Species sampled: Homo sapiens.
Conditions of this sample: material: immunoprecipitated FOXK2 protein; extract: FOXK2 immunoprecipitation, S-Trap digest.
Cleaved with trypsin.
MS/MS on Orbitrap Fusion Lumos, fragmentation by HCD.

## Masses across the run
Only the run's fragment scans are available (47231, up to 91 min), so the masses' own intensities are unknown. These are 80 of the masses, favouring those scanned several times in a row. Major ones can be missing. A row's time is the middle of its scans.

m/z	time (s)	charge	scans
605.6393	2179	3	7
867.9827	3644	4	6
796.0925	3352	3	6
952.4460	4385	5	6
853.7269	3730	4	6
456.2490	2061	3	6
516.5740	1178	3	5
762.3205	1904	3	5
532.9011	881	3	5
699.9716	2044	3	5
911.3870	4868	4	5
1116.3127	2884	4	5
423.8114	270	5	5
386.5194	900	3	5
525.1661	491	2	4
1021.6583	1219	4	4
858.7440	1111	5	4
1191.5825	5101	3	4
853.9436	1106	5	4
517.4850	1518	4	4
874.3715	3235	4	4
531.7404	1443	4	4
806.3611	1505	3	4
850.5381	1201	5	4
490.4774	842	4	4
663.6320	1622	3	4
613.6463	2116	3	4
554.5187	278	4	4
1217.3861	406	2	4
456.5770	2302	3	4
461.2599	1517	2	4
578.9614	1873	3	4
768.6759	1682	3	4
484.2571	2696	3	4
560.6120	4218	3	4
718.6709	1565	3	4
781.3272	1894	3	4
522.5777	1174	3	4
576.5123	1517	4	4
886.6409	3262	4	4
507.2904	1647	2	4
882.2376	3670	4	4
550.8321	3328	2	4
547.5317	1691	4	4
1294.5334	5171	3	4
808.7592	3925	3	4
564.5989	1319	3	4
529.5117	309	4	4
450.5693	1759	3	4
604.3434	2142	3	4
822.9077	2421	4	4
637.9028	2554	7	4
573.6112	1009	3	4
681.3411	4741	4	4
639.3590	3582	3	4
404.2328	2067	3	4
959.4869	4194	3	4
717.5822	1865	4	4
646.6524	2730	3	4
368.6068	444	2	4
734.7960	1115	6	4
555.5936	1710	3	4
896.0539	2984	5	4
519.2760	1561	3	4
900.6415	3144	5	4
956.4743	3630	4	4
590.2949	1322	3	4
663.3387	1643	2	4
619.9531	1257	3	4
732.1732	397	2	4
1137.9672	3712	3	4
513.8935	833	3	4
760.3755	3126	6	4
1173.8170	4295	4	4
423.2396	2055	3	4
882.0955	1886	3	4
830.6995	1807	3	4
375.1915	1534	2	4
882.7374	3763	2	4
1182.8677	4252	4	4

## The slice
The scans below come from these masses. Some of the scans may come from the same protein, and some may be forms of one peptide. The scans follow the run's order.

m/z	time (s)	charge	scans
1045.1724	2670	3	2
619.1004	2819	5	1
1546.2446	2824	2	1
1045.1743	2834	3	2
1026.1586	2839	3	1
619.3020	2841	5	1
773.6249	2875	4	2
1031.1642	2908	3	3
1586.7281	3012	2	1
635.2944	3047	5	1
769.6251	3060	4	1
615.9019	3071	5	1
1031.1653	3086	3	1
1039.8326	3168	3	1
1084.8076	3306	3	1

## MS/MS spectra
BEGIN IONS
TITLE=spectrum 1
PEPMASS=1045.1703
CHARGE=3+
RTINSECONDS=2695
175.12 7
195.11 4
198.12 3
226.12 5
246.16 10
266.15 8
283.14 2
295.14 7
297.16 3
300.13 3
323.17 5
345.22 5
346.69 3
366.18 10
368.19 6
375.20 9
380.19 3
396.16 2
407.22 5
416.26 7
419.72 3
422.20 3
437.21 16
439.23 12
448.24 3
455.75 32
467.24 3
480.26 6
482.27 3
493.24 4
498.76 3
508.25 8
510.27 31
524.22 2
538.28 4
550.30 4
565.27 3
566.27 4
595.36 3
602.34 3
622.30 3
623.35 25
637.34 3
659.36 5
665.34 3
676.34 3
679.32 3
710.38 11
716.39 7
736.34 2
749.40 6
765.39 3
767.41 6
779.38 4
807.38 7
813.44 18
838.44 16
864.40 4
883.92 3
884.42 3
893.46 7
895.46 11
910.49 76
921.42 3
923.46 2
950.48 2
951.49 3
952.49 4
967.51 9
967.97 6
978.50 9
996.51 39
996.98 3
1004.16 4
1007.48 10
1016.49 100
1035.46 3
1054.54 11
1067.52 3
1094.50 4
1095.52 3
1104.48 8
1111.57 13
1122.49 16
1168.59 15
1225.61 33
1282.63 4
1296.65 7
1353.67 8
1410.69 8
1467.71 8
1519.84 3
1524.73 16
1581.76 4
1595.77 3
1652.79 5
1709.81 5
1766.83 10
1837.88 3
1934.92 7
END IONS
Top hit: (+42.01)-M(+15.99)AAAAAALSGAGTPPAGGGAGGGGAGGGGSPPGGWAVAR, probability 98%
From: Forkhead box protein K2 (FOXK2, Q01167)
What each peak is:
- y1, 175.12
- PP internal, 195.11
- PAG internal, 226.12
- y2, 246.16
- PPA internal, 266.15
- PAGG internal, 283.14
- PPAG internal, 323.17
- y3, 345.22
- PPAGG internal, 380.19
- y8^2, 407.22
- y4, 416.26
- PPAGGG internal, 437.21
- y9^2, 455.75
- PPGGWA internal, 566.27
- y5, 602.34
- y6, 659.36
- y7, 716.39
- y8, 813.44
- y23^2, 883.92
- y23^2 iso1, 884.42
- y9-17, 893.46
- y9, 910.49
- y25^2, 967.97
- y26-18^2, 1007.48
- y26^2, 1016.49
- y11, 1054.54
- y28^2, 1095.52
- y12, 1111.57
- y13, 1168.59
- y14, 1225.61
- y16, 1353.67
- y17, 1410.69
- y18, 1467.71
- y19, 1524.73
- y20, 1595.77
- y21, 1652.79
- y22, 1709.81
- y23, 1766.83
- y25, 1934.92

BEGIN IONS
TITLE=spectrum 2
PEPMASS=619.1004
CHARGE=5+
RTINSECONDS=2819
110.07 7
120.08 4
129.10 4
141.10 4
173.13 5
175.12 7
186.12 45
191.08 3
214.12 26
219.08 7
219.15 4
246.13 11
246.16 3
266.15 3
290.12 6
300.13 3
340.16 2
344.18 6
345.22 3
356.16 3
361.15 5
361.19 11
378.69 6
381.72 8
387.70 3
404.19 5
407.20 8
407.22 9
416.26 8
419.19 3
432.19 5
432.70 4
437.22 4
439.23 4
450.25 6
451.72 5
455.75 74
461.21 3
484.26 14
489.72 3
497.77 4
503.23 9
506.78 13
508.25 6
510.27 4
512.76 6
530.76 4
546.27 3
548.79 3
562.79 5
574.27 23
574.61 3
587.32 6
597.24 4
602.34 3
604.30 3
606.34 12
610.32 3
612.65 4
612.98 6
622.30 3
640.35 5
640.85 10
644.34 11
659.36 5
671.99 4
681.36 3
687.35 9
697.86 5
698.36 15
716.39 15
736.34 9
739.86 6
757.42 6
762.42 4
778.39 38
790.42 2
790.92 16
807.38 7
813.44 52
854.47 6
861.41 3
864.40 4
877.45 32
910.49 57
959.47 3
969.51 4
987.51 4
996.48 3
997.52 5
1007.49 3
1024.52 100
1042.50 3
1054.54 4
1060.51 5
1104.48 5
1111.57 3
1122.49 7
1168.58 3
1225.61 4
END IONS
Against scan 1, this peptide measures about 42.02 Da lighter. The peaks in common include scan 1's y8, y8^2, y9, y9^2, y11, y12, y13 and y14.
Top hit: M(+15.99)AAAAAALSGAGTPPAGGGAGGGGAGGGGSPPGGWAVAR, probability 99%
From: Forkhead box protein K2 (FOXK2, Q01167)
What each peak is:
- y1, 175.12
- a2, 191.08
- AAA internal, 214.12
- b2, 219.08
- y2, 246.16
- PPA internal, 266.15
- b3, 290.12
- PAGGG internal, 340.16
- y3, 345.22
- b4, 361.15
- y8^2, 407.22
- y4, 416.26
- b5, 432.19
- PPAGGG internal, 437.22
- b6-64, 439.23
- y9^2, 455.75
- b6, 503.23
- b7-64, 510.27
- a7, 546.27
- b7, 574.27
- y5, 602.34
- y14-18^2, 604.30
- y6, 659.36
- b8, 687.35
- y7, 716.39
- y8, 813.44
- y9, 910.49
- b12, 959.47
- y10, 997.52
- y26-18^2, 1007.49
- b13-18, 1042.50
- y11, 1054.54
- b13, 1060.51
- y12, 1111.57
- y13, 1168.58
- y14, 1225.61

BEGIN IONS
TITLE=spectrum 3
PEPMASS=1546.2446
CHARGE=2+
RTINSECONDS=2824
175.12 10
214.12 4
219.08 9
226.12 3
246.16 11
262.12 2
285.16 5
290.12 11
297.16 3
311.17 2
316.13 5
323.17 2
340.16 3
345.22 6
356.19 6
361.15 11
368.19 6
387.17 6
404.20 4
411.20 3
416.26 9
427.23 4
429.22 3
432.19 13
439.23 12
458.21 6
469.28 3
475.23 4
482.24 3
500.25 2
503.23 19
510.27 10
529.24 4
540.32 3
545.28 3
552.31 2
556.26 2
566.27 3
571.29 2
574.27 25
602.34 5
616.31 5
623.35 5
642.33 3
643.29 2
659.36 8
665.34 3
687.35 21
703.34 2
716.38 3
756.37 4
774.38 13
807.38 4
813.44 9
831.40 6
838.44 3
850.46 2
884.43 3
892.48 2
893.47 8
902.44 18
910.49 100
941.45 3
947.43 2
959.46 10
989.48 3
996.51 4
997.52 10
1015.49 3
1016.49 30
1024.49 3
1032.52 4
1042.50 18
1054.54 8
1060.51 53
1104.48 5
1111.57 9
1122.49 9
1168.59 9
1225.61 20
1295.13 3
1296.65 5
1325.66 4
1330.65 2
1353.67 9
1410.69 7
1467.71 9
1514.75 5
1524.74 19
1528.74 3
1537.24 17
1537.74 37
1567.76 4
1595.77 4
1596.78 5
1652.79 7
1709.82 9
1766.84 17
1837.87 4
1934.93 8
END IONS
Same neutral mass as scan 2, in a different charge state and at about the same time. The peaks in common include scan 2's y7, y8, y9, y10, y11, y12, y13 and y14.
Top hit: M(+15.99)AAAAAALSGAGTPPAGGGAGGGGAGGGGSPPGGWAVAR, probability 99%
From: Forkhead box protein K2 (FOXK2, Q01167)
What each peak is:
- y1, 175.12
- AAA internal, 214.12
- b2, 219.08
- b3-64, 226.12
- y2, 246.16
- a3, 262.12
- AAAA internal, 285.16
- b3, 290.12
- b4-64, 297.16
- PPAG internal, 323.17
- PAGGG internal, 340.16
- y3, 345.22
- b4, 361.15
- b5-64, 368.19
- a5, 404.20
- PAGGGA internal, 411.20
- y4, 416.26
- b5, 432.19
- b6-64, 439.23
- a6, 475.23
- b6, 503.23
- b7-64, 510.27
- b7-18, 556.26
- PPGGWA internal, 566.27
- b7, 574.27
- y5, 602.34
- b8-64, 623.35
- y6, 659.36
- b8, 687.35
- y7, 716.38
- b9-18, 756.37
- b9, 774.38
- y8, 813.44
- b10, 831.40
- b11-64, 838.44
- b11-18, 884.43
- y9-17, 893.47
- b11, 902.44
- y9, 910.49
- b12-18, 941.45
- b12, 959.46
- b13-64, 996.51
- y10, 997.52
- y26^2, 1016.49
- a13, 1032.52
- b13-18, 1042.50
- y11, 1054.54
- b13, 1060.51
- y12, 1111.57
- y13, 1168.59
- y14, 1225.61
- y33^2, 1295.13
- y15, 1296.65
- b16, 1325.66
- y34^2, 1330.65
- y16, 1353.67
- y17, 1410.69
- y18, 1467.71
- y19, 1524.74
- precursor-18^2, 1537.24
- precursor-17^2, 1537.74
- b20, 1567.76
- y20, 1595.77
- y20 iso1, 1596.78
- y21, 1652.79
- y22, 1709.82
- y23, 1766.84
- y24, 1837.87
- y25, 1934.93

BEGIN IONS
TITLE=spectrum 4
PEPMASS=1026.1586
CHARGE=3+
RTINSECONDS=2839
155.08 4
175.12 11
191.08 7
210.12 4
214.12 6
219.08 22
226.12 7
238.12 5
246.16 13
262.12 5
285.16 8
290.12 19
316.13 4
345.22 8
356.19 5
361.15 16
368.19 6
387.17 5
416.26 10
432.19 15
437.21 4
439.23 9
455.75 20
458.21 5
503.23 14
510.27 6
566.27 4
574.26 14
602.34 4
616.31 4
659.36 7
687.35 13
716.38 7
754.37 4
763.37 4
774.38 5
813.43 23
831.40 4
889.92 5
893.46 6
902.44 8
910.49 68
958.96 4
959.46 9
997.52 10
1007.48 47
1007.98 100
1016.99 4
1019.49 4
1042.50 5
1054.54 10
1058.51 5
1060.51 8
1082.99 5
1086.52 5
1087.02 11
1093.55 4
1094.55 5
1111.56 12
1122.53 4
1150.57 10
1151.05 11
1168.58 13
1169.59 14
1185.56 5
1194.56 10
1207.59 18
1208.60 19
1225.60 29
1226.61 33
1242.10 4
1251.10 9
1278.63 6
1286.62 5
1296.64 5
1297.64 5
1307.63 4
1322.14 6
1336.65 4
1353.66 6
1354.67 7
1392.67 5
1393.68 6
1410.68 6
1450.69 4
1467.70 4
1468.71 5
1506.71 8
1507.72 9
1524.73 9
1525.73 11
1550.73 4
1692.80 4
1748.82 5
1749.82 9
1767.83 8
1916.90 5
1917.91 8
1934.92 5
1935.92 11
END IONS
Top hit: MAAAAAALSGAGTPPAGGGAGGGGAGGGGSPPGGWAVAR picked at isotope +1, probability 90%
From: Forkhead box protein K2 (FOXK2, Q01167)
What each peak is:
- PG internal, 155.08
- y1, 175.12
- AAA internal, 214.12
- PAG internal, 226.12
- y2, 246.16
- AAAA internal, 285.16
- y3, 345.22
- y4, 416.26
- PPAGGG internal, 437.21
- y9^2, 455.75
- PPGGWA internal, 566.27
- y5, 602.34
- y6, 659.36
- y7, 716.38
- y8, 813.43
- y9-17, 893.46
- y9, 910.49
- y25-18^2, 958.96
- y25-18^2 iso1, 959.46
- y10, 997.52
- y26-18^2, 1007.48
- y26-17^2, 1007.98
- y11, 1054.54
- y27-17^2, 1058.51
- y28-18^2, 1086.52
- y28-17^2, 1087.02
- y12-18, 1093.55
- y12-18 iso1, 1094.55
- y12, 1111.56
- y29-17^2, 1122.53
- y13-18, 1150.57
- y30-17^2, 1151.05
- y13, 1168.58
- y13 iso1, 1169.59
- y31-17^2, 1194.56
- y14-18, 1207.59
- y14-18 iso1, 1208.60
- y14, 1225.60
- y14 iso1, 1226.61
- y32-17^2, 1251.10
- y15-18, 1278.63
- y33-17^2, 1286.62
- y15, 1296.64
- y15 iso1, 1297.64
- y34-17^2, 1322.14
- y16, 1353.66
- y16 iso1, 1354.67
- y17-18, 1392.67
- y17-18 iso1, 1393.68
- y17, 1410.68
- y18-17, 1450.69
- y18, 1467.70
- y18 iso1, 1468.71
- y19-18, 1506.71
- y19-18 iso1, 1507.72
- y19, 1524.73
- y19 iso1, 1525.73
- y23-18, 1748.82
- y23-18 iso1, 1749.82
- y25-18, 1916.90
- y25-18 iso1, 1917.91
- y25, 1934.92
- y25 iso1, 1935.92

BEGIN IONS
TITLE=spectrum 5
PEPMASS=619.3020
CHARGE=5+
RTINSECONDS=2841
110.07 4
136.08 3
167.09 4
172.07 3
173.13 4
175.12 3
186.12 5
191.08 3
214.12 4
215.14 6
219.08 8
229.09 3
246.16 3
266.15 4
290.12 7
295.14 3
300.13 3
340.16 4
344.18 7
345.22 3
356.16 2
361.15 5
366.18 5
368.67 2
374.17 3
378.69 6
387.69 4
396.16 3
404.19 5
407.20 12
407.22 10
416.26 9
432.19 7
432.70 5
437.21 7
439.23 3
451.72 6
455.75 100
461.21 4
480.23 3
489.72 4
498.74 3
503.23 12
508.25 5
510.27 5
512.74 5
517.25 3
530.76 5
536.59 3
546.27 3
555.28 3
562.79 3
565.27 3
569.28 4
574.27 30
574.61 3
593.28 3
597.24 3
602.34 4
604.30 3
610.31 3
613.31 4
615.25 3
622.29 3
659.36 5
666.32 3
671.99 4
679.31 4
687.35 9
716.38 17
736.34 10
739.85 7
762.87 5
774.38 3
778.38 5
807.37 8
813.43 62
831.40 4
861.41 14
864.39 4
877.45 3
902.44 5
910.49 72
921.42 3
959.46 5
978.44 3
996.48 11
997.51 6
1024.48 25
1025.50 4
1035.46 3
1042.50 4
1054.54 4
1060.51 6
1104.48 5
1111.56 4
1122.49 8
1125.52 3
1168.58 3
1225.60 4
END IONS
Top hit: M(+15.99)AAAAAALSGAGTPPAGGGAGGGGAGGGGSPPGGWAVAR picked at isotope +1, probability 99%
From: Forkhead box protein K2 (FOXK2, Q01167)
What each peak is:
- GGG internal, 172.07
- y1, 175.12
- a2, 191.08
- AAA internal, 214.12
- b2, 219.08
- GGGG internal, 229.09
- y2, 246.16
- PPA internal, 266.15
- b3, 290.12
- PAGGG internal, 340.16
- y3, 345.22
- b4, 361.15
- y8^2, 407.22
- y4, 416.26
- b5, 432.19
- PPAGGG internal, 437.21
- b6-64, 439.23
- y9^2, 455.75
- b6, 503.23
- b7-64, 510.27
- a7, 546.27
- b7, 574.27
- y5, 602.34
- y14-18^2, 604.30
- y14^2, 613.31
- y6, 659.36
- b8, 687.35
- y7, 716.38
- y19^2, 762.87
- b9, 774.38
- y8, 813.43
- b10, 831.40
- b11, 902.44
- y9, 910.49
- b12, 959.46
- y10, 997.51
- b13-18, 1042.50
- y11, 1054.54
- b13, 1060.51
- y12, 1111.56
- y13, 1168.58
- y14, 1225.60

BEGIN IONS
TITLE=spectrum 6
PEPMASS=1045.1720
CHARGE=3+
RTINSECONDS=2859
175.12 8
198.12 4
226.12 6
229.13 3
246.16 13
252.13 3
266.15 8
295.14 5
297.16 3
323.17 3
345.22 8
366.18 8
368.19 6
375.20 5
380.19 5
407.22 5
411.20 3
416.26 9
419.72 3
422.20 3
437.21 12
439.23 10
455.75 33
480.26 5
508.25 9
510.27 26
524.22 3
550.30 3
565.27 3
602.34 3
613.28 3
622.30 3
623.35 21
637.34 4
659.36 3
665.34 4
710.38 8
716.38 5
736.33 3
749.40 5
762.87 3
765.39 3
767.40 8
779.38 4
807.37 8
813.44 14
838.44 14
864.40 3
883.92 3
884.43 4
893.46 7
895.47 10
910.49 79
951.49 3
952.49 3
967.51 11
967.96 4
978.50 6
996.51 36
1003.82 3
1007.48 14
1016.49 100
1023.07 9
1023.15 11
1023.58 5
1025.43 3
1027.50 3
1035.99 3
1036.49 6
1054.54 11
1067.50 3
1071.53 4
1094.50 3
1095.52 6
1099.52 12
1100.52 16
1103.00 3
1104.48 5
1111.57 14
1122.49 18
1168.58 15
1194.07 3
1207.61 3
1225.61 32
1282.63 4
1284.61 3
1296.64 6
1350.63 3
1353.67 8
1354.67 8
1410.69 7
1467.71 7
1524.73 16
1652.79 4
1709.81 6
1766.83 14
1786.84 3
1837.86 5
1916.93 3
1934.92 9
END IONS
The same precursor as scan 1, but 3 min later. Shared peaks include that scan's y21, y22, y23, y23^2, y25, y25^2, y26^2 and y28^2.
Top hit: (+42.01)-M(+15.99)AAAAAALSGAGTPPAGGGAGGGGAGGGGSPPGGWAVAR, probability 99%
From: Forkhead box protein K2 (FOXK2, Q01167)
What each peak is:
- y1, 175.12
- PAG internal, 226.12
- y2-17, 229.13
- y2, 246.16
- PPG internal, 252.13
- PPA internal, 266.15
- PPAG internal, 323.17
- y3, 345.22
- PPAGG internal, 380.19
- y8^2, 407.22
- PAGGGA internal, 411.20
- y4, 416.26
- PPAGGG internal, 437.21
- y9^2, 455.75
- y5, 602.34
- y6, 659.36
- y7, 716.38
- y19^2, 762.87
- y8, 813.44
- y23^2, 883.92
- y23^2 iso1, 884.43
- y9-17, 893.46
- y9, 910.49
- y25^2, 967.96
- y26-18^2, 1007.48
- y26^2, 1016.49
- y11, 1054.54
- y28^2, 1095.52
- y12, 1111.57
- y13, 1168.58
- y31-18^2, 1194.07
- y14, 1225.61
- y16, 1353.67
- y16 iso1, 1354.67
- y17, 1410.69
- y18, 1467.71
- y19, 1524.73
- y21, 1652.79
- y22, 1709.81
- y23, 1766.83
- b24, 1837.86
- y25, 1934.92

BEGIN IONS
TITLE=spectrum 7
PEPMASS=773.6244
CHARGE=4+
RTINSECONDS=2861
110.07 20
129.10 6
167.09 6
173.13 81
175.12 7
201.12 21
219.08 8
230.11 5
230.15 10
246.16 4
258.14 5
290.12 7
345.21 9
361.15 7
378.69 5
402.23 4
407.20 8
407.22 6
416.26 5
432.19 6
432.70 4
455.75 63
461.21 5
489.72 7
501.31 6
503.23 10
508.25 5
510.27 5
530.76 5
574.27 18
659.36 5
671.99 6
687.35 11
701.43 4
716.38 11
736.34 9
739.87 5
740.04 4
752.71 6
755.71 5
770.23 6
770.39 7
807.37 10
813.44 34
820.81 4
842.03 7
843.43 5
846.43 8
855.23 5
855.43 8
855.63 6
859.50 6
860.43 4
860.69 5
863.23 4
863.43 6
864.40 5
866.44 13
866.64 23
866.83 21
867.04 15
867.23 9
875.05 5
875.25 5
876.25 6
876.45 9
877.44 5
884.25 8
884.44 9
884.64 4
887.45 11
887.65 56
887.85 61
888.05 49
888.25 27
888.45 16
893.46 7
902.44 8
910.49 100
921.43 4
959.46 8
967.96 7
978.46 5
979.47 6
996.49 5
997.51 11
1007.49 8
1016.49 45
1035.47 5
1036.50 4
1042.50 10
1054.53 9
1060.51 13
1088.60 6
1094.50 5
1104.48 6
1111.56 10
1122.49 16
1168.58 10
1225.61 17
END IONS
The same neutral mass as scan 2, at another charge. The peaks in common include that scan's y8^2, y9, y9^2, y10, y11, y12, y13 and y14.
Top hit: M(+15.99)AAAAAALSGAGTPPAGGGAGGGGAGGGGSPPGGWAVAR, probability 99%
From: Forkhead box protein K2 (FOXK2, Q01167)
What each peak is:
- y1, 175.12
- b2, 219.08
- AGT internal, 230.11
- y2, 246.16
- LSG internal, 258.14
- b3, 290.12
- b4, 361.15
- y8^2, 407.22
- y4, 416.26
- b5, 432.19
- y9^2, 455.75
- b6, 503.23
- b7-64, 510.27
- b7, 574.27
- y6, 659.36
- b8, 687.35
- y7, 716.38
- y8, 813.44
- y9-17, 893.46
- b11, 902.44
- y9, 910.49
- b12, 959.46
- y25^2, 967.96
- y10, 997.51
- y26-18^2, 1007.49
- y26^2, 1016.49
- b13-18, 1042.50
- y11, 1054.53
- b13, 1060.51
- y12, 1111.56
- y13, 1168.58
- y14, 1225.61

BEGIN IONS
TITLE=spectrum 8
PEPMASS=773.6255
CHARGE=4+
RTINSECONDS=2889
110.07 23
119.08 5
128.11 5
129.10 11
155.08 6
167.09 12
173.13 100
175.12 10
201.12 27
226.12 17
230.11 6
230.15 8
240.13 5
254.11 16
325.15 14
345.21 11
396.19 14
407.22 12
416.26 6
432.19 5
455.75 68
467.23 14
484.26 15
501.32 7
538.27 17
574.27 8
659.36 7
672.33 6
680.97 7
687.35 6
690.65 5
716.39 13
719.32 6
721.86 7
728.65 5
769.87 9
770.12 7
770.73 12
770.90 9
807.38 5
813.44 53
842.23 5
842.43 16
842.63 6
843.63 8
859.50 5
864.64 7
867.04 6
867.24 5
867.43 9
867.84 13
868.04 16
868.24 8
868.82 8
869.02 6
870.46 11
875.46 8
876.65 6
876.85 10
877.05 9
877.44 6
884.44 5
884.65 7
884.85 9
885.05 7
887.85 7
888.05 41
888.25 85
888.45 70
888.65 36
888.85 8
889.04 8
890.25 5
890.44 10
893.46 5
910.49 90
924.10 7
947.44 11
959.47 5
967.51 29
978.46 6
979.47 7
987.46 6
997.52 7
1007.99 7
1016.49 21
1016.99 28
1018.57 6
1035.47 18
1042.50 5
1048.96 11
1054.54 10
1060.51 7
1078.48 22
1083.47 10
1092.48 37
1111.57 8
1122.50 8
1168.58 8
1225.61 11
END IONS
The same neutral mass as scan 3, in a different charge state. The peaks in common include scan 3's y8, y9, y10, y11, y12, y13, y14 and y26^2.
Top hit: M(+15.99)AAAAAALSGAGTPPAGGGAGGGGAGGGGSPPGGWAVAR, probability 90%
From: Forkhead box protein K2 (FOXK2, Q01167)
What each peak is:
- b2-64, 155.08
- y1, 175.12
- b3-64, 226.12
- AGT internal, 230.11
- y8^2, 407.22
- y4, 416.26
- b5, 432.19
- y9^2, 455.75
- b7, 574.27
- y6, 659.36
- b8, 687.35
- y7, 716.39
- y8, 813.44
- y9-17, 893.46
- y9, 910.49
- b12, 959.47
- y10, 997.52
- y26-17^2, 1007.99
- y26^2, 1016.49
- y26^2 iso1, 1016.99
- b13-18, 1042.50
- y11, 1054.54
- b13, 1060.51
- y12, 1111.57
- y13, 1168.58
- y14, 1225.61

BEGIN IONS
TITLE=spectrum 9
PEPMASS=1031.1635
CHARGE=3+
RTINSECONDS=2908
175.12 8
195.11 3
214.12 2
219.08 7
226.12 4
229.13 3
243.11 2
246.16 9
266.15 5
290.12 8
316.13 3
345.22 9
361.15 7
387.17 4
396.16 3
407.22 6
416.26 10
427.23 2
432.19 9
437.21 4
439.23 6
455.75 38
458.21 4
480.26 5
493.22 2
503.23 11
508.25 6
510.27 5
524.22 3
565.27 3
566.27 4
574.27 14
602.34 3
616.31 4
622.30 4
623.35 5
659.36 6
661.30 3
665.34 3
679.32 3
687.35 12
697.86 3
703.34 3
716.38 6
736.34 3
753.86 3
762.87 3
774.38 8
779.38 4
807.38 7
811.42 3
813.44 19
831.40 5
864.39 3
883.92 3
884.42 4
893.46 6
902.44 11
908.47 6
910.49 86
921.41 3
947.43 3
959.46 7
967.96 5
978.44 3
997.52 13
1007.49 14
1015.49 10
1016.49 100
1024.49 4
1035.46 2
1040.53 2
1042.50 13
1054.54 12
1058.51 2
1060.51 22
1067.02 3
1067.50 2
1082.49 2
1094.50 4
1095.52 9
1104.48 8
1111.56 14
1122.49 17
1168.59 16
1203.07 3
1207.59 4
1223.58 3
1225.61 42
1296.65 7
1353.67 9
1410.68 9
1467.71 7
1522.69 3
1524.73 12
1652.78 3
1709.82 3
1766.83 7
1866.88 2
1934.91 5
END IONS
Same neutral mass as scan 7, in a different charge state. The peaks in common include scan 7's y9^2, y10, y11, y12, y13, y14, y25^2 and y26^2.
Top hit: M(+15.99)AAAAAALSGAGTPPAGGGAGGGGAGGGGSPPGGWAVAR, probability 99%
From: Forkhead box protein K2 (FOXK2, Q01167)
What each peak is:
- y1, 175.12
- PP internal, 195.11
- AAA internal, 214.12
- b2, 219.08
- b3-64, 226.12
- y2-17, 229.13
- AGGG internal, 243.11
- y2, 246.16
- PPA internal, 266.15
- b3, 290.12
- y3, 345.22
- b4, 361.15
- y8^2, 407.22
- y4, 416.26
- b5, 432.19
- PPAGGG internal, 437.21
- b6-64, 439.23
- y9^2, 455.75
- b6, 503.23
- b7-64, 510.27
- PPGGWA internal, 566.27
- b7, 574.27
- y5, 602.34
- b8-64, 623.35
- y6, 659.36
- b8, 687.35
- y7, 716.38
- y19-18^2, 753.86
- y19^2, 762.87
- b9, 774.38
- y8, 813.44
- b10, 831.40
- y23^2, 883.92
- b11-18, 884.42
- y9-17, 893.46
- b11, 902.44
- y9, 910.49
- b12, 959.46
- y25^2, 967.96
- y10, 997.52
- y26-18^2, 1007.49
- y26^2, 1016.49
- b13-18, 1042.50
- y11, 1054.54
- y27-17^2, 1058.51
- b13, 1060.51
- y27^2, 1067.02
- y28^2, 1095.52
- y12, 1111.56
- y13, 1168.59
- y31^2, 1203.07
- y14-18, 1207.59
- y14, 1225.61
- y15, 1296.65
- y16, 1353.67
- y17, 1410.68
- y18, 1467.71
- y19, 1524.73
- y21, 1652.78
- y22, 1709.82
- y23, 1766.83
- b25, 1866.88
- y25, 1934.91

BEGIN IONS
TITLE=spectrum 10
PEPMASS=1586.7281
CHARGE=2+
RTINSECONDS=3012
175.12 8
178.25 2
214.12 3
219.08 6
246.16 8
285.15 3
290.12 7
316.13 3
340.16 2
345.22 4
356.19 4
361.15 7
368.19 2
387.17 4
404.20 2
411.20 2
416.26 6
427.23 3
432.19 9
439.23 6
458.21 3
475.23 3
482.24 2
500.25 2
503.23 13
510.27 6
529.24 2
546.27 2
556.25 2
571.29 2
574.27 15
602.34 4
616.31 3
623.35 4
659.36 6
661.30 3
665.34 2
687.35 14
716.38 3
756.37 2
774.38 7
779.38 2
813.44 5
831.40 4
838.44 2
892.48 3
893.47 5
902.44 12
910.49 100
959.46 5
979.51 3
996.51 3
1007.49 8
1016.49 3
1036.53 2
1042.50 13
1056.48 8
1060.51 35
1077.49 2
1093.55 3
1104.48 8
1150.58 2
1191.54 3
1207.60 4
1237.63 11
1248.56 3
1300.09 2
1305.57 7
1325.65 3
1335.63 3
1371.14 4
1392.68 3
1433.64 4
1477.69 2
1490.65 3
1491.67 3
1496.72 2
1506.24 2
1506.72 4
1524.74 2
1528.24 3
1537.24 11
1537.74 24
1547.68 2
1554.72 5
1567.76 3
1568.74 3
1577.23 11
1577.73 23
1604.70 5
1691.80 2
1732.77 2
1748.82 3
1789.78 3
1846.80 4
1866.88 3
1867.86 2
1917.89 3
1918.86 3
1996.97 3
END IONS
Top hit: M(+15.99)AAAAAALSGAGTPPAGGGAGGGGAGGGGS(+79.97)PPGGWAVAR picked at isotope +1, probability 99%
From: Forkhead box protein K2 (FOXK2, Q01167)
What each peak is:
- y1, 175.12
- AAA internal, 214.12
- b2, 219.08
- y2, 246.16
- AAAA internal, 285.15
- b3, 290.12
- PAGGG internal, 340.16
- y3, 345.22
- b4, 361.15
- b5-64, 368.19
- a5, 404.20
- PAGGGA internal, 411.20
- y4, 416.26
- b5, 432.19
- b6-64, 439.23
- a6, 475.23
- b6, 503.23
- b7-64, 510.27
- a7, 546.27
- b7-18, 556.25
- b7, 574.27
- y5, 602.34
- b8-64, 623.35
- y6, 659.36
- b8, 687.35
- y7, 716.38
- b9-18, 756.37
- b9, 774.38
- y8, 813.44
- b10, 831.40
- b11-64, 838.44
- y9-17, 893.47
- b11, 902.44
- y9, 910.49
- b12, 959.46
- y10-98, 979.51
- b13-64, 996.51
- y26-98^2, 1007.49
- y11-98, 1036.53
- b13-18, 1042.50
- y26^2, 1056.48
- b13, 1060.51
- y10, 1077.49
- y12-98, 1093.55
- y13-98, 1150.58
- y12, 1191.54
- y14-98, 1207.60
- y13, 1248.56
- y14, 1305.57
- b16, 1325.65
- y17-98, 1392.68
- y16, 1433.64
- y17, 1490.65
- y17 iso1, 1491.67
- b19, 1496.72
- y19-98, 1506.72
- precursor-98^2, 1537.24
- precursor-98^2 iso1, 1537.74
- y18, 1547.68
- b20, 1567.76
- precursor-18^2, 1577.23
- precursor-18^2 iso1, 1577.73
- y19, 1604.70
- y22-98, 1691.80
- y21, 1732.77
- y23-98, 1748.82
- y22, 1789.78
- y23, 1846.80
- b25, 1866.88

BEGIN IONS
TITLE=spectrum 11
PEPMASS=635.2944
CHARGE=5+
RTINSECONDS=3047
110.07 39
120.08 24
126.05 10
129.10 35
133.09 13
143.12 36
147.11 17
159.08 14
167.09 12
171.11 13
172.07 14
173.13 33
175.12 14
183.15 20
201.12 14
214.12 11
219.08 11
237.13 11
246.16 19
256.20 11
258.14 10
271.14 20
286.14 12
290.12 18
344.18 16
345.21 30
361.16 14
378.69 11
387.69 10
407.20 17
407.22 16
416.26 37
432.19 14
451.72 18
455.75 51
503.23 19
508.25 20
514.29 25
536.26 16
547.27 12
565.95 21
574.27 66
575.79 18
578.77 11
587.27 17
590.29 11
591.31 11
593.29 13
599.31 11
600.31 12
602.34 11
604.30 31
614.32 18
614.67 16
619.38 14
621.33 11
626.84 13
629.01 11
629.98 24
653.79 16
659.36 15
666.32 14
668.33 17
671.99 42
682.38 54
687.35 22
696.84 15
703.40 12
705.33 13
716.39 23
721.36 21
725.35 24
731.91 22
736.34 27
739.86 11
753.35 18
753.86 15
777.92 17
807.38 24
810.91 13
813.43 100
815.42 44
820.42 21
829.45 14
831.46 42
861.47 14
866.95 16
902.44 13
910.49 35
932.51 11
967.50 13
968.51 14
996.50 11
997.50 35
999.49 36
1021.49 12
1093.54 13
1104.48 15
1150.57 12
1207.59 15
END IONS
Top hit: M(+15.99)AAAAAALSGAGTPPAGGGAGGGGAGGGGS(+79.97)PPGGWAVAR picked at isotope +1, probability 99%
From: Forkhead box protein K2 (FOXK2, Q01167)
What each peak is:
- GGG internal, 172.07
- y1, 175.12
- AAA internal, 214.12
- b2, 219.08
- y2, 246.16
- LSG internal, 258.14
- b3, 290.12
- b4, 361.16
- y8^2, 407.22
- y4, 416.26
- b5, 432.19
- y9^2, 455.75
- b6, 503.23
- b7, 574.27
- y13-98^2, 575.79
- y5, 602.34
- y14-98^2, 604.30
- y6, 659.36
- y16-98^2, 668.33
- b8, 687.35
- y17-98^2, 696.84
- y7, 716.39
- y18-98^2, 725.35
- y19-98^2, 753.86
- y8, 813.43
- b11, 902.44
- y9, 910.49
- y12-98, 1093.54
- y13-98, 1150.57
- y14-98, 1207.59

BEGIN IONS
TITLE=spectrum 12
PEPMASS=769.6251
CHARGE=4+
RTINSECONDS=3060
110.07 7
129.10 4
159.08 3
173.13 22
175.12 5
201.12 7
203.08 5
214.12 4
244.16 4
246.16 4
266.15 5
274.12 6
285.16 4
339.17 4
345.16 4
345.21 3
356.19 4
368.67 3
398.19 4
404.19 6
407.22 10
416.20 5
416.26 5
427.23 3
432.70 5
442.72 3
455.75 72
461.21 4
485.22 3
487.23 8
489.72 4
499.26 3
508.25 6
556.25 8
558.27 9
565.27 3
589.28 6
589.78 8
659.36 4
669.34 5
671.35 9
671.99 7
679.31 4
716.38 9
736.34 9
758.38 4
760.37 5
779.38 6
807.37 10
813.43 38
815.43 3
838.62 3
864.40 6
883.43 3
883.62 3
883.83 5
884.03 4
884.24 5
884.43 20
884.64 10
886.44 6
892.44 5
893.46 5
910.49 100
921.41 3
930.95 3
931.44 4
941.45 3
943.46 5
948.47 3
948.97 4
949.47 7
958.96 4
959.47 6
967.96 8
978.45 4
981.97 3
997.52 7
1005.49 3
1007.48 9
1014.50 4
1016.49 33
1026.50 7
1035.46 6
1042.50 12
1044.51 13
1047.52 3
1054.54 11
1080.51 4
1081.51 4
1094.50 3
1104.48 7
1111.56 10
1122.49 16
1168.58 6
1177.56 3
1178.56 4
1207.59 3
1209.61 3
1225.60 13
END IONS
Relative to scan 2, the neutral mass is about 15.99 Da lighter. The peaks in common include scan 2's y8^2, y9, y9^2, y10, y11, y12, y13 and y14. Moved by the same mass: scan 2's b2 to 203.08, b3 to 274.12, b4 to 345.16, b5 to 416.20, b6 to 487.23.
Top hit: MAAAAAALSGAGTPPAGGGAGGGGAGGGGSPPGGWAVAR, probability 99%
From: Forkhead box protein K2 (FOXK2, Q01167)
What each peak is:
- GT internal, 159.08
- LS-28 internal, 173.13
- y1, 175.12
- LS internal, 201.12
- b2, 203.08
- AAA internal, 214.12
- y2, 246.16
- PPA internal, 266.15
- b3, 274.12
- AAAA internal, 285.16
- GSPP internal, 339.17
- b4, 345.16
- y8^2, 407.22
- b5, 416.20
- y4, 416.26
- y9^2, 455.75
- b6, 487.23
- y10^2, 499.26
- b7, 558.27
- y6, 659.36
- b8, 671.35
- y7, 716.38
- b9, 758.38
- y8, 813.43
- b11, 886.44
- y9-17, 893.46
- y9, 910.49
- b12, 943.46
- y25-18^2, 958.96
- y25-18^2 iso1, 959.47
- y25^2, 967.96
- y10, 997.52
- y26-18^2, 1007.48
- y26^2, 1016.49
- b13-18, 1026.50
- b13, 1044.51
- y11, 1054.54
- y12, 1111.56
- y13, 1168.58
- y14-18, 1207.59
- y14, 1225.60

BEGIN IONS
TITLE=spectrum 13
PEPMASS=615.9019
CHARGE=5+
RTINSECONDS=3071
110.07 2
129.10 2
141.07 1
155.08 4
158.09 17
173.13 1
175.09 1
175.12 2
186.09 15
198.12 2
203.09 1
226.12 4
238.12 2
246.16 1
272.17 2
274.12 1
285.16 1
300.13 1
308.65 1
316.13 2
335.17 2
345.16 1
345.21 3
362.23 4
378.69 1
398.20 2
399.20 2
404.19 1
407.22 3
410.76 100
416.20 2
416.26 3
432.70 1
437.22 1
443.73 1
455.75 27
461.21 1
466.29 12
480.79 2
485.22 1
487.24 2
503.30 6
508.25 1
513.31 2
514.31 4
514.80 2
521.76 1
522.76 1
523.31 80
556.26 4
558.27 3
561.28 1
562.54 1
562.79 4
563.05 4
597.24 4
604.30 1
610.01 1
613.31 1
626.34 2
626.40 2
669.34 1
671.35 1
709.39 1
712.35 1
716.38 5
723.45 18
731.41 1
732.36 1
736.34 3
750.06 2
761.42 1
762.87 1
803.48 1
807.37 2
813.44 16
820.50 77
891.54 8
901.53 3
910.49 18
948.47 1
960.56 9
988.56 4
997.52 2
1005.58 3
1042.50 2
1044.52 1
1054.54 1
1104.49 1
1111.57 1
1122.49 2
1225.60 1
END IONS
Same neutral mass as scan 12, at another charge and at about the same time. Shared peaks include that scan's y8, y8^2, y9, y9^2, y10, y11, y12 and y14.
Top hit: MAAAAAALSGAGTPPAGGGAGGGGAGGGGSPPGGWAVAR, probability 99%
From: Forkhead box protein K2 (FOXK2, Q01167)
What each peak is:
- y1-17, 158.09
- a2, 175.09
- y1, 175.12
- GAG internal, 186.09
- b2, 203.09
- PAG internal, 226.12
- y2, 246.16
- b3, 274.12
- AAAA internal, 285.16
- b4, 345.16
- y8^2, 407.22
- b5, 416.20
- y4, 416.26
- PPAGGG internal, 437.22
- y9^2, 455.75
- b6, 487.24
- b7, 558.27
- y36^5, 561.28
- y14-18^2, 604.30
- y14^2, 613.31
- b8, 671.35
- y7, 716.38
- y19^2, 762.87
- y8, 813.44
- y9, 910.49
- y10, 997.52
- b13, 1044.52
- y11, 1054.54
- y12, 1111.57
- y14, 1225.60

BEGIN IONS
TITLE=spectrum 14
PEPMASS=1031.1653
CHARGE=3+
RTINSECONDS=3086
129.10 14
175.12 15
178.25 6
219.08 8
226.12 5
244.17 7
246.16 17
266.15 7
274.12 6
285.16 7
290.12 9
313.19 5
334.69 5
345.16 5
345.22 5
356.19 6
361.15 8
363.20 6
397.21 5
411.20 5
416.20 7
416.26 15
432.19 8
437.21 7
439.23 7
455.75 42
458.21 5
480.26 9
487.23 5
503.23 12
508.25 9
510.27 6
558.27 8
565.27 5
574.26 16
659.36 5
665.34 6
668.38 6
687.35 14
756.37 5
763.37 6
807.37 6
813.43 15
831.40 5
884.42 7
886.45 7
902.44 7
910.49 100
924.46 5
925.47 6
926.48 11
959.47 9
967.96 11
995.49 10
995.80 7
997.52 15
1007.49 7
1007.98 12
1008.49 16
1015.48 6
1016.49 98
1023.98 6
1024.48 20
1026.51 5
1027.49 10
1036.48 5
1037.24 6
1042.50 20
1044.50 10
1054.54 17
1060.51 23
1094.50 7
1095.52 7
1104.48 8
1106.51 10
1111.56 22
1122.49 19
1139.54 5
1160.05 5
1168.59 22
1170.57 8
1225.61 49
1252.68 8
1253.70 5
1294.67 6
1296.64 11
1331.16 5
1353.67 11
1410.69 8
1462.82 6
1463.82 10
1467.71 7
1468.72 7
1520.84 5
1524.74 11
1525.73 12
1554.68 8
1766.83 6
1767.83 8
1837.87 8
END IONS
The same neutral mass as scan 3, in a different charge state, but 4 min later. Recurring here: scan 3's y15, y16, y17, y18, y19, y23, y24 and y26^2.
Top hit: M(+15.99)AAAAAALSGAGTPPAGGGAGGGGAGGGGSPPGGWAVAR, probability 99%
From: Forkhead box protein K2 (FOXK2, Q01167)
What each peak is:
- y1, 175.12
- b2, 219.08
- b3-64, 226.12
- y2, 246.16
- PPA internal, 266.15
- AAAA internal, 285.16
- b3, 290.12
- y3, 345.22
- b4, 361.15
- PAGGGA internal, 411.20
- y4, 416.26
- b5, 432.19
- PPAGGG internal, 437.21
- b6-64, 439.23
- y9^2, 455.75
- b6, 503.23
- b7-64, 510.27
- b7, 574.26
- y6, 659.36
- b8, 687.35
- b9-18, 756.37
- y8, 813.43
- b10, 831.40
- b11-18, 884.42
- b11, 902.44
- y9, 910.49
- b12, 959.47
- y25^2, 967.96
- y10, 997.52
- y26-18^2, 1007.49
- y26-17^2, 1007.98
- y26-17^2 iso1, 1008.49
- y26^2, 1016.49
- b13-18, 1042.50
- y11, 1054.54
- b13, 1060.51
- y28^2, 1095.52
- y12, 1111.56
- y13, 1168.59
- y14, 1225.61
- y15, 1296.64
- y16, 1353.67
- y17, 1410.69
- y18, 1467.71
- y18 iso1, 1468.72
- y19, 1524.74
- y23, 1766.83
- y23 iso1, 1767.83
- y24, 1837.87

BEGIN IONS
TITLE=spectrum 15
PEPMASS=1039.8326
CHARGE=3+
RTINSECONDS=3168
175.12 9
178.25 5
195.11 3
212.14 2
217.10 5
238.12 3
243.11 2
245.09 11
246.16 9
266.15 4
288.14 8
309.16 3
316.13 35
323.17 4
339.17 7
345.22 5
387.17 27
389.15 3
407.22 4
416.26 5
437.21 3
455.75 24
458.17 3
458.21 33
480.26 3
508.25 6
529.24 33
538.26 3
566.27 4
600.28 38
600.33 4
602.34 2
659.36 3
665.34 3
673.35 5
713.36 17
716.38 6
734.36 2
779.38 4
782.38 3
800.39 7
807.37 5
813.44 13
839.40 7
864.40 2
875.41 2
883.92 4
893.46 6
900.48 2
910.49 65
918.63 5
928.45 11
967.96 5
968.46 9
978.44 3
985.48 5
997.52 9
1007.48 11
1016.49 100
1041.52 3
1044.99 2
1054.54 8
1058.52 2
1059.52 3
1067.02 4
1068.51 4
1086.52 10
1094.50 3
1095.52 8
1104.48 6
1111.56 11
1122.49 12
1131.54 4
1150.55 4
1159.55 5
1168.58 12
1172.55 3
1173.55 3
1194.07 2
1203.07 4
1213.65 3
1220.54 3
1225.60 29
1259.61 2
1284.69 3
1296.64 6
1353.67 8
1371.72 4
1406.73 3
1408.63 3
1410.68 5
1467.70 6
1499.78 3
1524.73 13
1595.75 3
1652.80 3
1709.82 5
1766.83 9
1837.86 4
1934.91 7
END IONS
Against scan 1, the neutral mass is about 16.01 Da lighter. Recurring here: that scan's y21, y22, y23, y23^2, y25, y25^2, y26^2 and y28^2.
Top hit: (+42.01)-MAAAAAALSGAGTPPAGGGAGGGGAGGGGSPPGGWAVAR, probability 99%
From: Forkhead box protein K2 (FOXK2, Q01167)
What each peak is:
- y1, 175.12
- PP internal, 195.11
- a2, 217.10
- AGGG internal, 243.11
- b2, 245.09
- y2, 246.16
- PPA internal, 266.15
- a3, 288.14
- PPGG internal, 309.16
- b3, 316.13
- PPAG internal, 323.17
- GSPP internal, 339.17
- y3, 345.22
- b4, 387.17
- y8^2, 407.22
- y4, 416.26
- PPAGGG internal, 437.21
- y9^2, 455.75
- b5, 458.21
- b6, 529.24
- PPGGWA internal, 566.27
- b7, 600.28
- y5, 602.34
- y6, 659.36
- b8, 713.36
- y7, 716.38
- y18^2, 734.36
- b9-18, 782.38
- b9, 800.39
- y8, 813.44
- b10-18, 839.40
- y23-17^2, 875.41
- y23^2, 883.92
- y9-17, 893.46
- y9, 910.49
- b11, 928.45
- y25^2, 967.96
- y25^2 iso1, 968.46
- b12, 985.48
- y10, 997.52
- y26-18^2, 1007.48
- y26^2, 1016.49
- y11, 1054.54
- a13, 1058.52
- a13 iso1, 1059.52
- y27^2, 1067.02
- b13-18, 1068.51
- b13, 1086.52
- y28^2, 1095.52
- y12, 1111.56
- y30-18^2, 1150.55
- y30^2, 1159.55
- y13, 1168.58
- y31-18^2, 1194.07
- y31^2, 1203.07
- y14, 1225.60
- y32^2, 1259.61
- y15, 1296.64
- y16, 1353.67
- y17, 1410.68
- y18, 1467.70
- y19, 1524.73
- y20, 1595.75
- y21, 1652.80
- y22, 1709.82
- y23, 1766.83
- y24, 1837.86
- y25, 1934.91

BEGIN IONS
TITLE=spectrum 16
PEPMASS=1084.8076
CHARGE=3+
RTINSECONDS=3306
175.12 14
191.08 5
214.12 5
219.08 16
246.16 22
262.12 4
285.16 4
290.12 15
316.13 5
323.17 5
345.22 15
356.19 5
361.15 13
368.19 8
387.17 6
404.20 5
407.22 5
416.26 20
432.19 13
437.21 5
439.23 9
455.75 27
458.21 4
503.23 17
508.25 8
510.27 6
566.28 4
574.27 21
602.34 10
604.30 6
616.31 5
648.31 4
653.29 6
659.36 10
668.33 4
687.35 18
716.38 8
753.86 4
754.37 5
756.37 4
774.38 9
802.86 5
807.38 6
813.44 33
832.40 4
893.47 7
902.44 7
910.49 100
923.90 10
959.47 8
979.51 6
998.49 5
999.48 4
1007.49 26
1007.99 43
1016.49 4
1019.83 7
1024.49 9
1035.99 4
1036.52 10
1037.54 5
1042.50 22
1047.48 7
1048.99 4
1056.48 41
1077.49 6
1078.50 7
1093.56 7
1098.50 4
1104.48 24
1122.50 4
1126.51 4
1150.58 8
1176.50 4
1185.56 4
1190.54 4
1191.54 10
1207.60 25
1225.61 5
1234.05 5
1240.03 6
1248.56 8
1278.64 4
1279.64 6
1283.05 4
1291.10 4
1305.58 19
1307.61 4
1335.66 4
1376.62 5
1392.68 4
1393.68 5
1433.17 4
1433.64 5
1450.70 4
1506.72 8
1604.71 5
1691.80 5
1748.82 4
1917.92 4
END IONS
Top hit: M(+15.99)AAAAAALSGAGT(+79.97)PPAGGGAGGGGAGGGGS(+79.97)PPGGWAVAR picked at isotope +1, probability 99%
From: Forkhead box protein K2 (FOXK2, Q01167)
What each peak is:
- y1, 175.12
- a2, 191.08
- AAA internal, 214.12
- b2, 219.08
- y2, 246.16
- a3, 262.12
- AAAA internal, 285.16
- b3, 290.12
- PPAG internal, 323.17
- y3, 345.22
- b4, 361.15
- b5-64, 368.19
- a5, 404.20
- y8^2, 407.22
- y4, 416.26
- b5, 432.19
- PPAGGG internal, 437.21
- b6-64, 439.23
- y9^2, 455.75
- b6, 503.23
- b7-64, 510.27
- PPGGWA internal, 566.28
- b7, 574.27
- y5, 602.34
- y14-98^2, 604.30
- y14^2, 653.29
- y6, 659.36
- y16-98^2, 668.33
- b8, 687.35
- y7, 716.38
- y19-98^2, 753.86
- b9-18, 756.37
- b9, 774.38
- y19^2, 802.86
- y8, 813.44
- y9-17, 893.47
- b11, 902.44
- y9, 910.49
- y23^2, 923.90
- b12, 959.47
- y10-98, 979.51
- y26-98^2, 1007.49
- y26-98^2 iso1, 1007.99
- b13-98, 1042.50
- y26-18^2, 1047.48
- y26^2, 1056.48
- y10, 1077.49
- y10 iso1, 1078.50
- y12-98, 1093.56
- y28-98^2, 1126.51
- y13-98, 1150.58
- y30-98^2, 1190.54
- y12, 1191.54
- y14-98, 1207.60
- y31-98^2, 1234.05
- y13, 1248.56
- y15-98, 1278.64
- y15-98 iso1, 1279.64
- y31^2, 1283.05
- y14, 1305.58
- y16-98, 1335.66
- y15, 1376.62
- y17-98, 1392.68
- y17-98 iso1, 1393.68
- y16, 1433.64
- y19-98, 1506.72
- y19, 1604.71
- y22-98, 1691.80
- y23-98, 1748.82

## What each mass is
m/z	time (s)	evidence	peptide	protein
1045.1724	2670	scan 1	(+42.01)-M(+15.99)AAAAAALSGAGTPPAGGGAGGGGAGGGGSPPGGWAVAR	FOXK2
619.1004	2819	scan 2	M(+15.99)AAAAAALSGAGTPPAGGGAGGGGAGGGGSPPGGWAVAR	FOXK2
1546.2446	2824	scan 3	M(+15.99)AAAAAALSGAGTPPAGGGAGGGGAGGGGSPPGGWAVAR	FOXK2
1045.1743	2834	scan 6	(+42.01)-M(+15.99)AAAAAALSGAGTPPAGGGAGGGGAGGGGSPPGGWAVAR	FOXK2
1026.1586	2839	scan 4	MAAAAAALSGAGTPPAGGGAGGGGAGGGGSPPGGWAVAR picked at isotope +1	FOXK2
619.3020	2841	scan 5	M(+15.99)AAAAAALSGAGTPPAGGGAGGGGAGGGGSPPGGWAVAR picked at isotope +1	FOXK2
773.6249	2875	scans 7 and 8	M(+15.99)AAAAAALSGAGTPPAGGGAGGGGAGGGGSPPGGWAVAR	FOXK2
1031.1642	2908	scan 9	M(+15.99)AAAAAALSGAGTPPAGGGAGGGGAGGGGSPPGGWAVAR	FOXK2
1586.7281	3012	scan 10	M(+15.99)AAAAAALSGAGTPPAGGGAGGGGAGGGGS(+79.97)PPGGWAVAR picked at isotope +1	FOXK2
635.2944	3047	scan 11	M(+15.99)AAAAAALSGAGTPPAGGGAGGGGAGGGGS(+79.97)PPGGWAVAR picked at isotope +1	FOXK2
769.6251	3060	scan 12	MAAAAAALSGAGTPPAGGGAGGGGAGGGGSPPGGWAVAR	FOXK2
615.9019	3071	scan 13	MAAAAAALSGAGTPPAGGGAGGGGAGGGGSPPGGWAVAR	FOXK2
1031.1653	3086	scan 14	M(+15.99)AAAAAALSGAGTPPAGGGAGGGGAGGGGSPPGGWAVAR	FOXK2
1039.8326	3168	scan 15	(+42.01)-MAAAAAALSGAGTPPAGGGAGGGGAGGGGSPPGGWAVAR	FOXK2
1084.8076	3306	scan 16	M(+15.99)AAAAAALSGAGT(+79.97)PPAGGGAGGGGAGGGGS(+79.97)PPGGWAVAR picked at isotope +1	FOXK2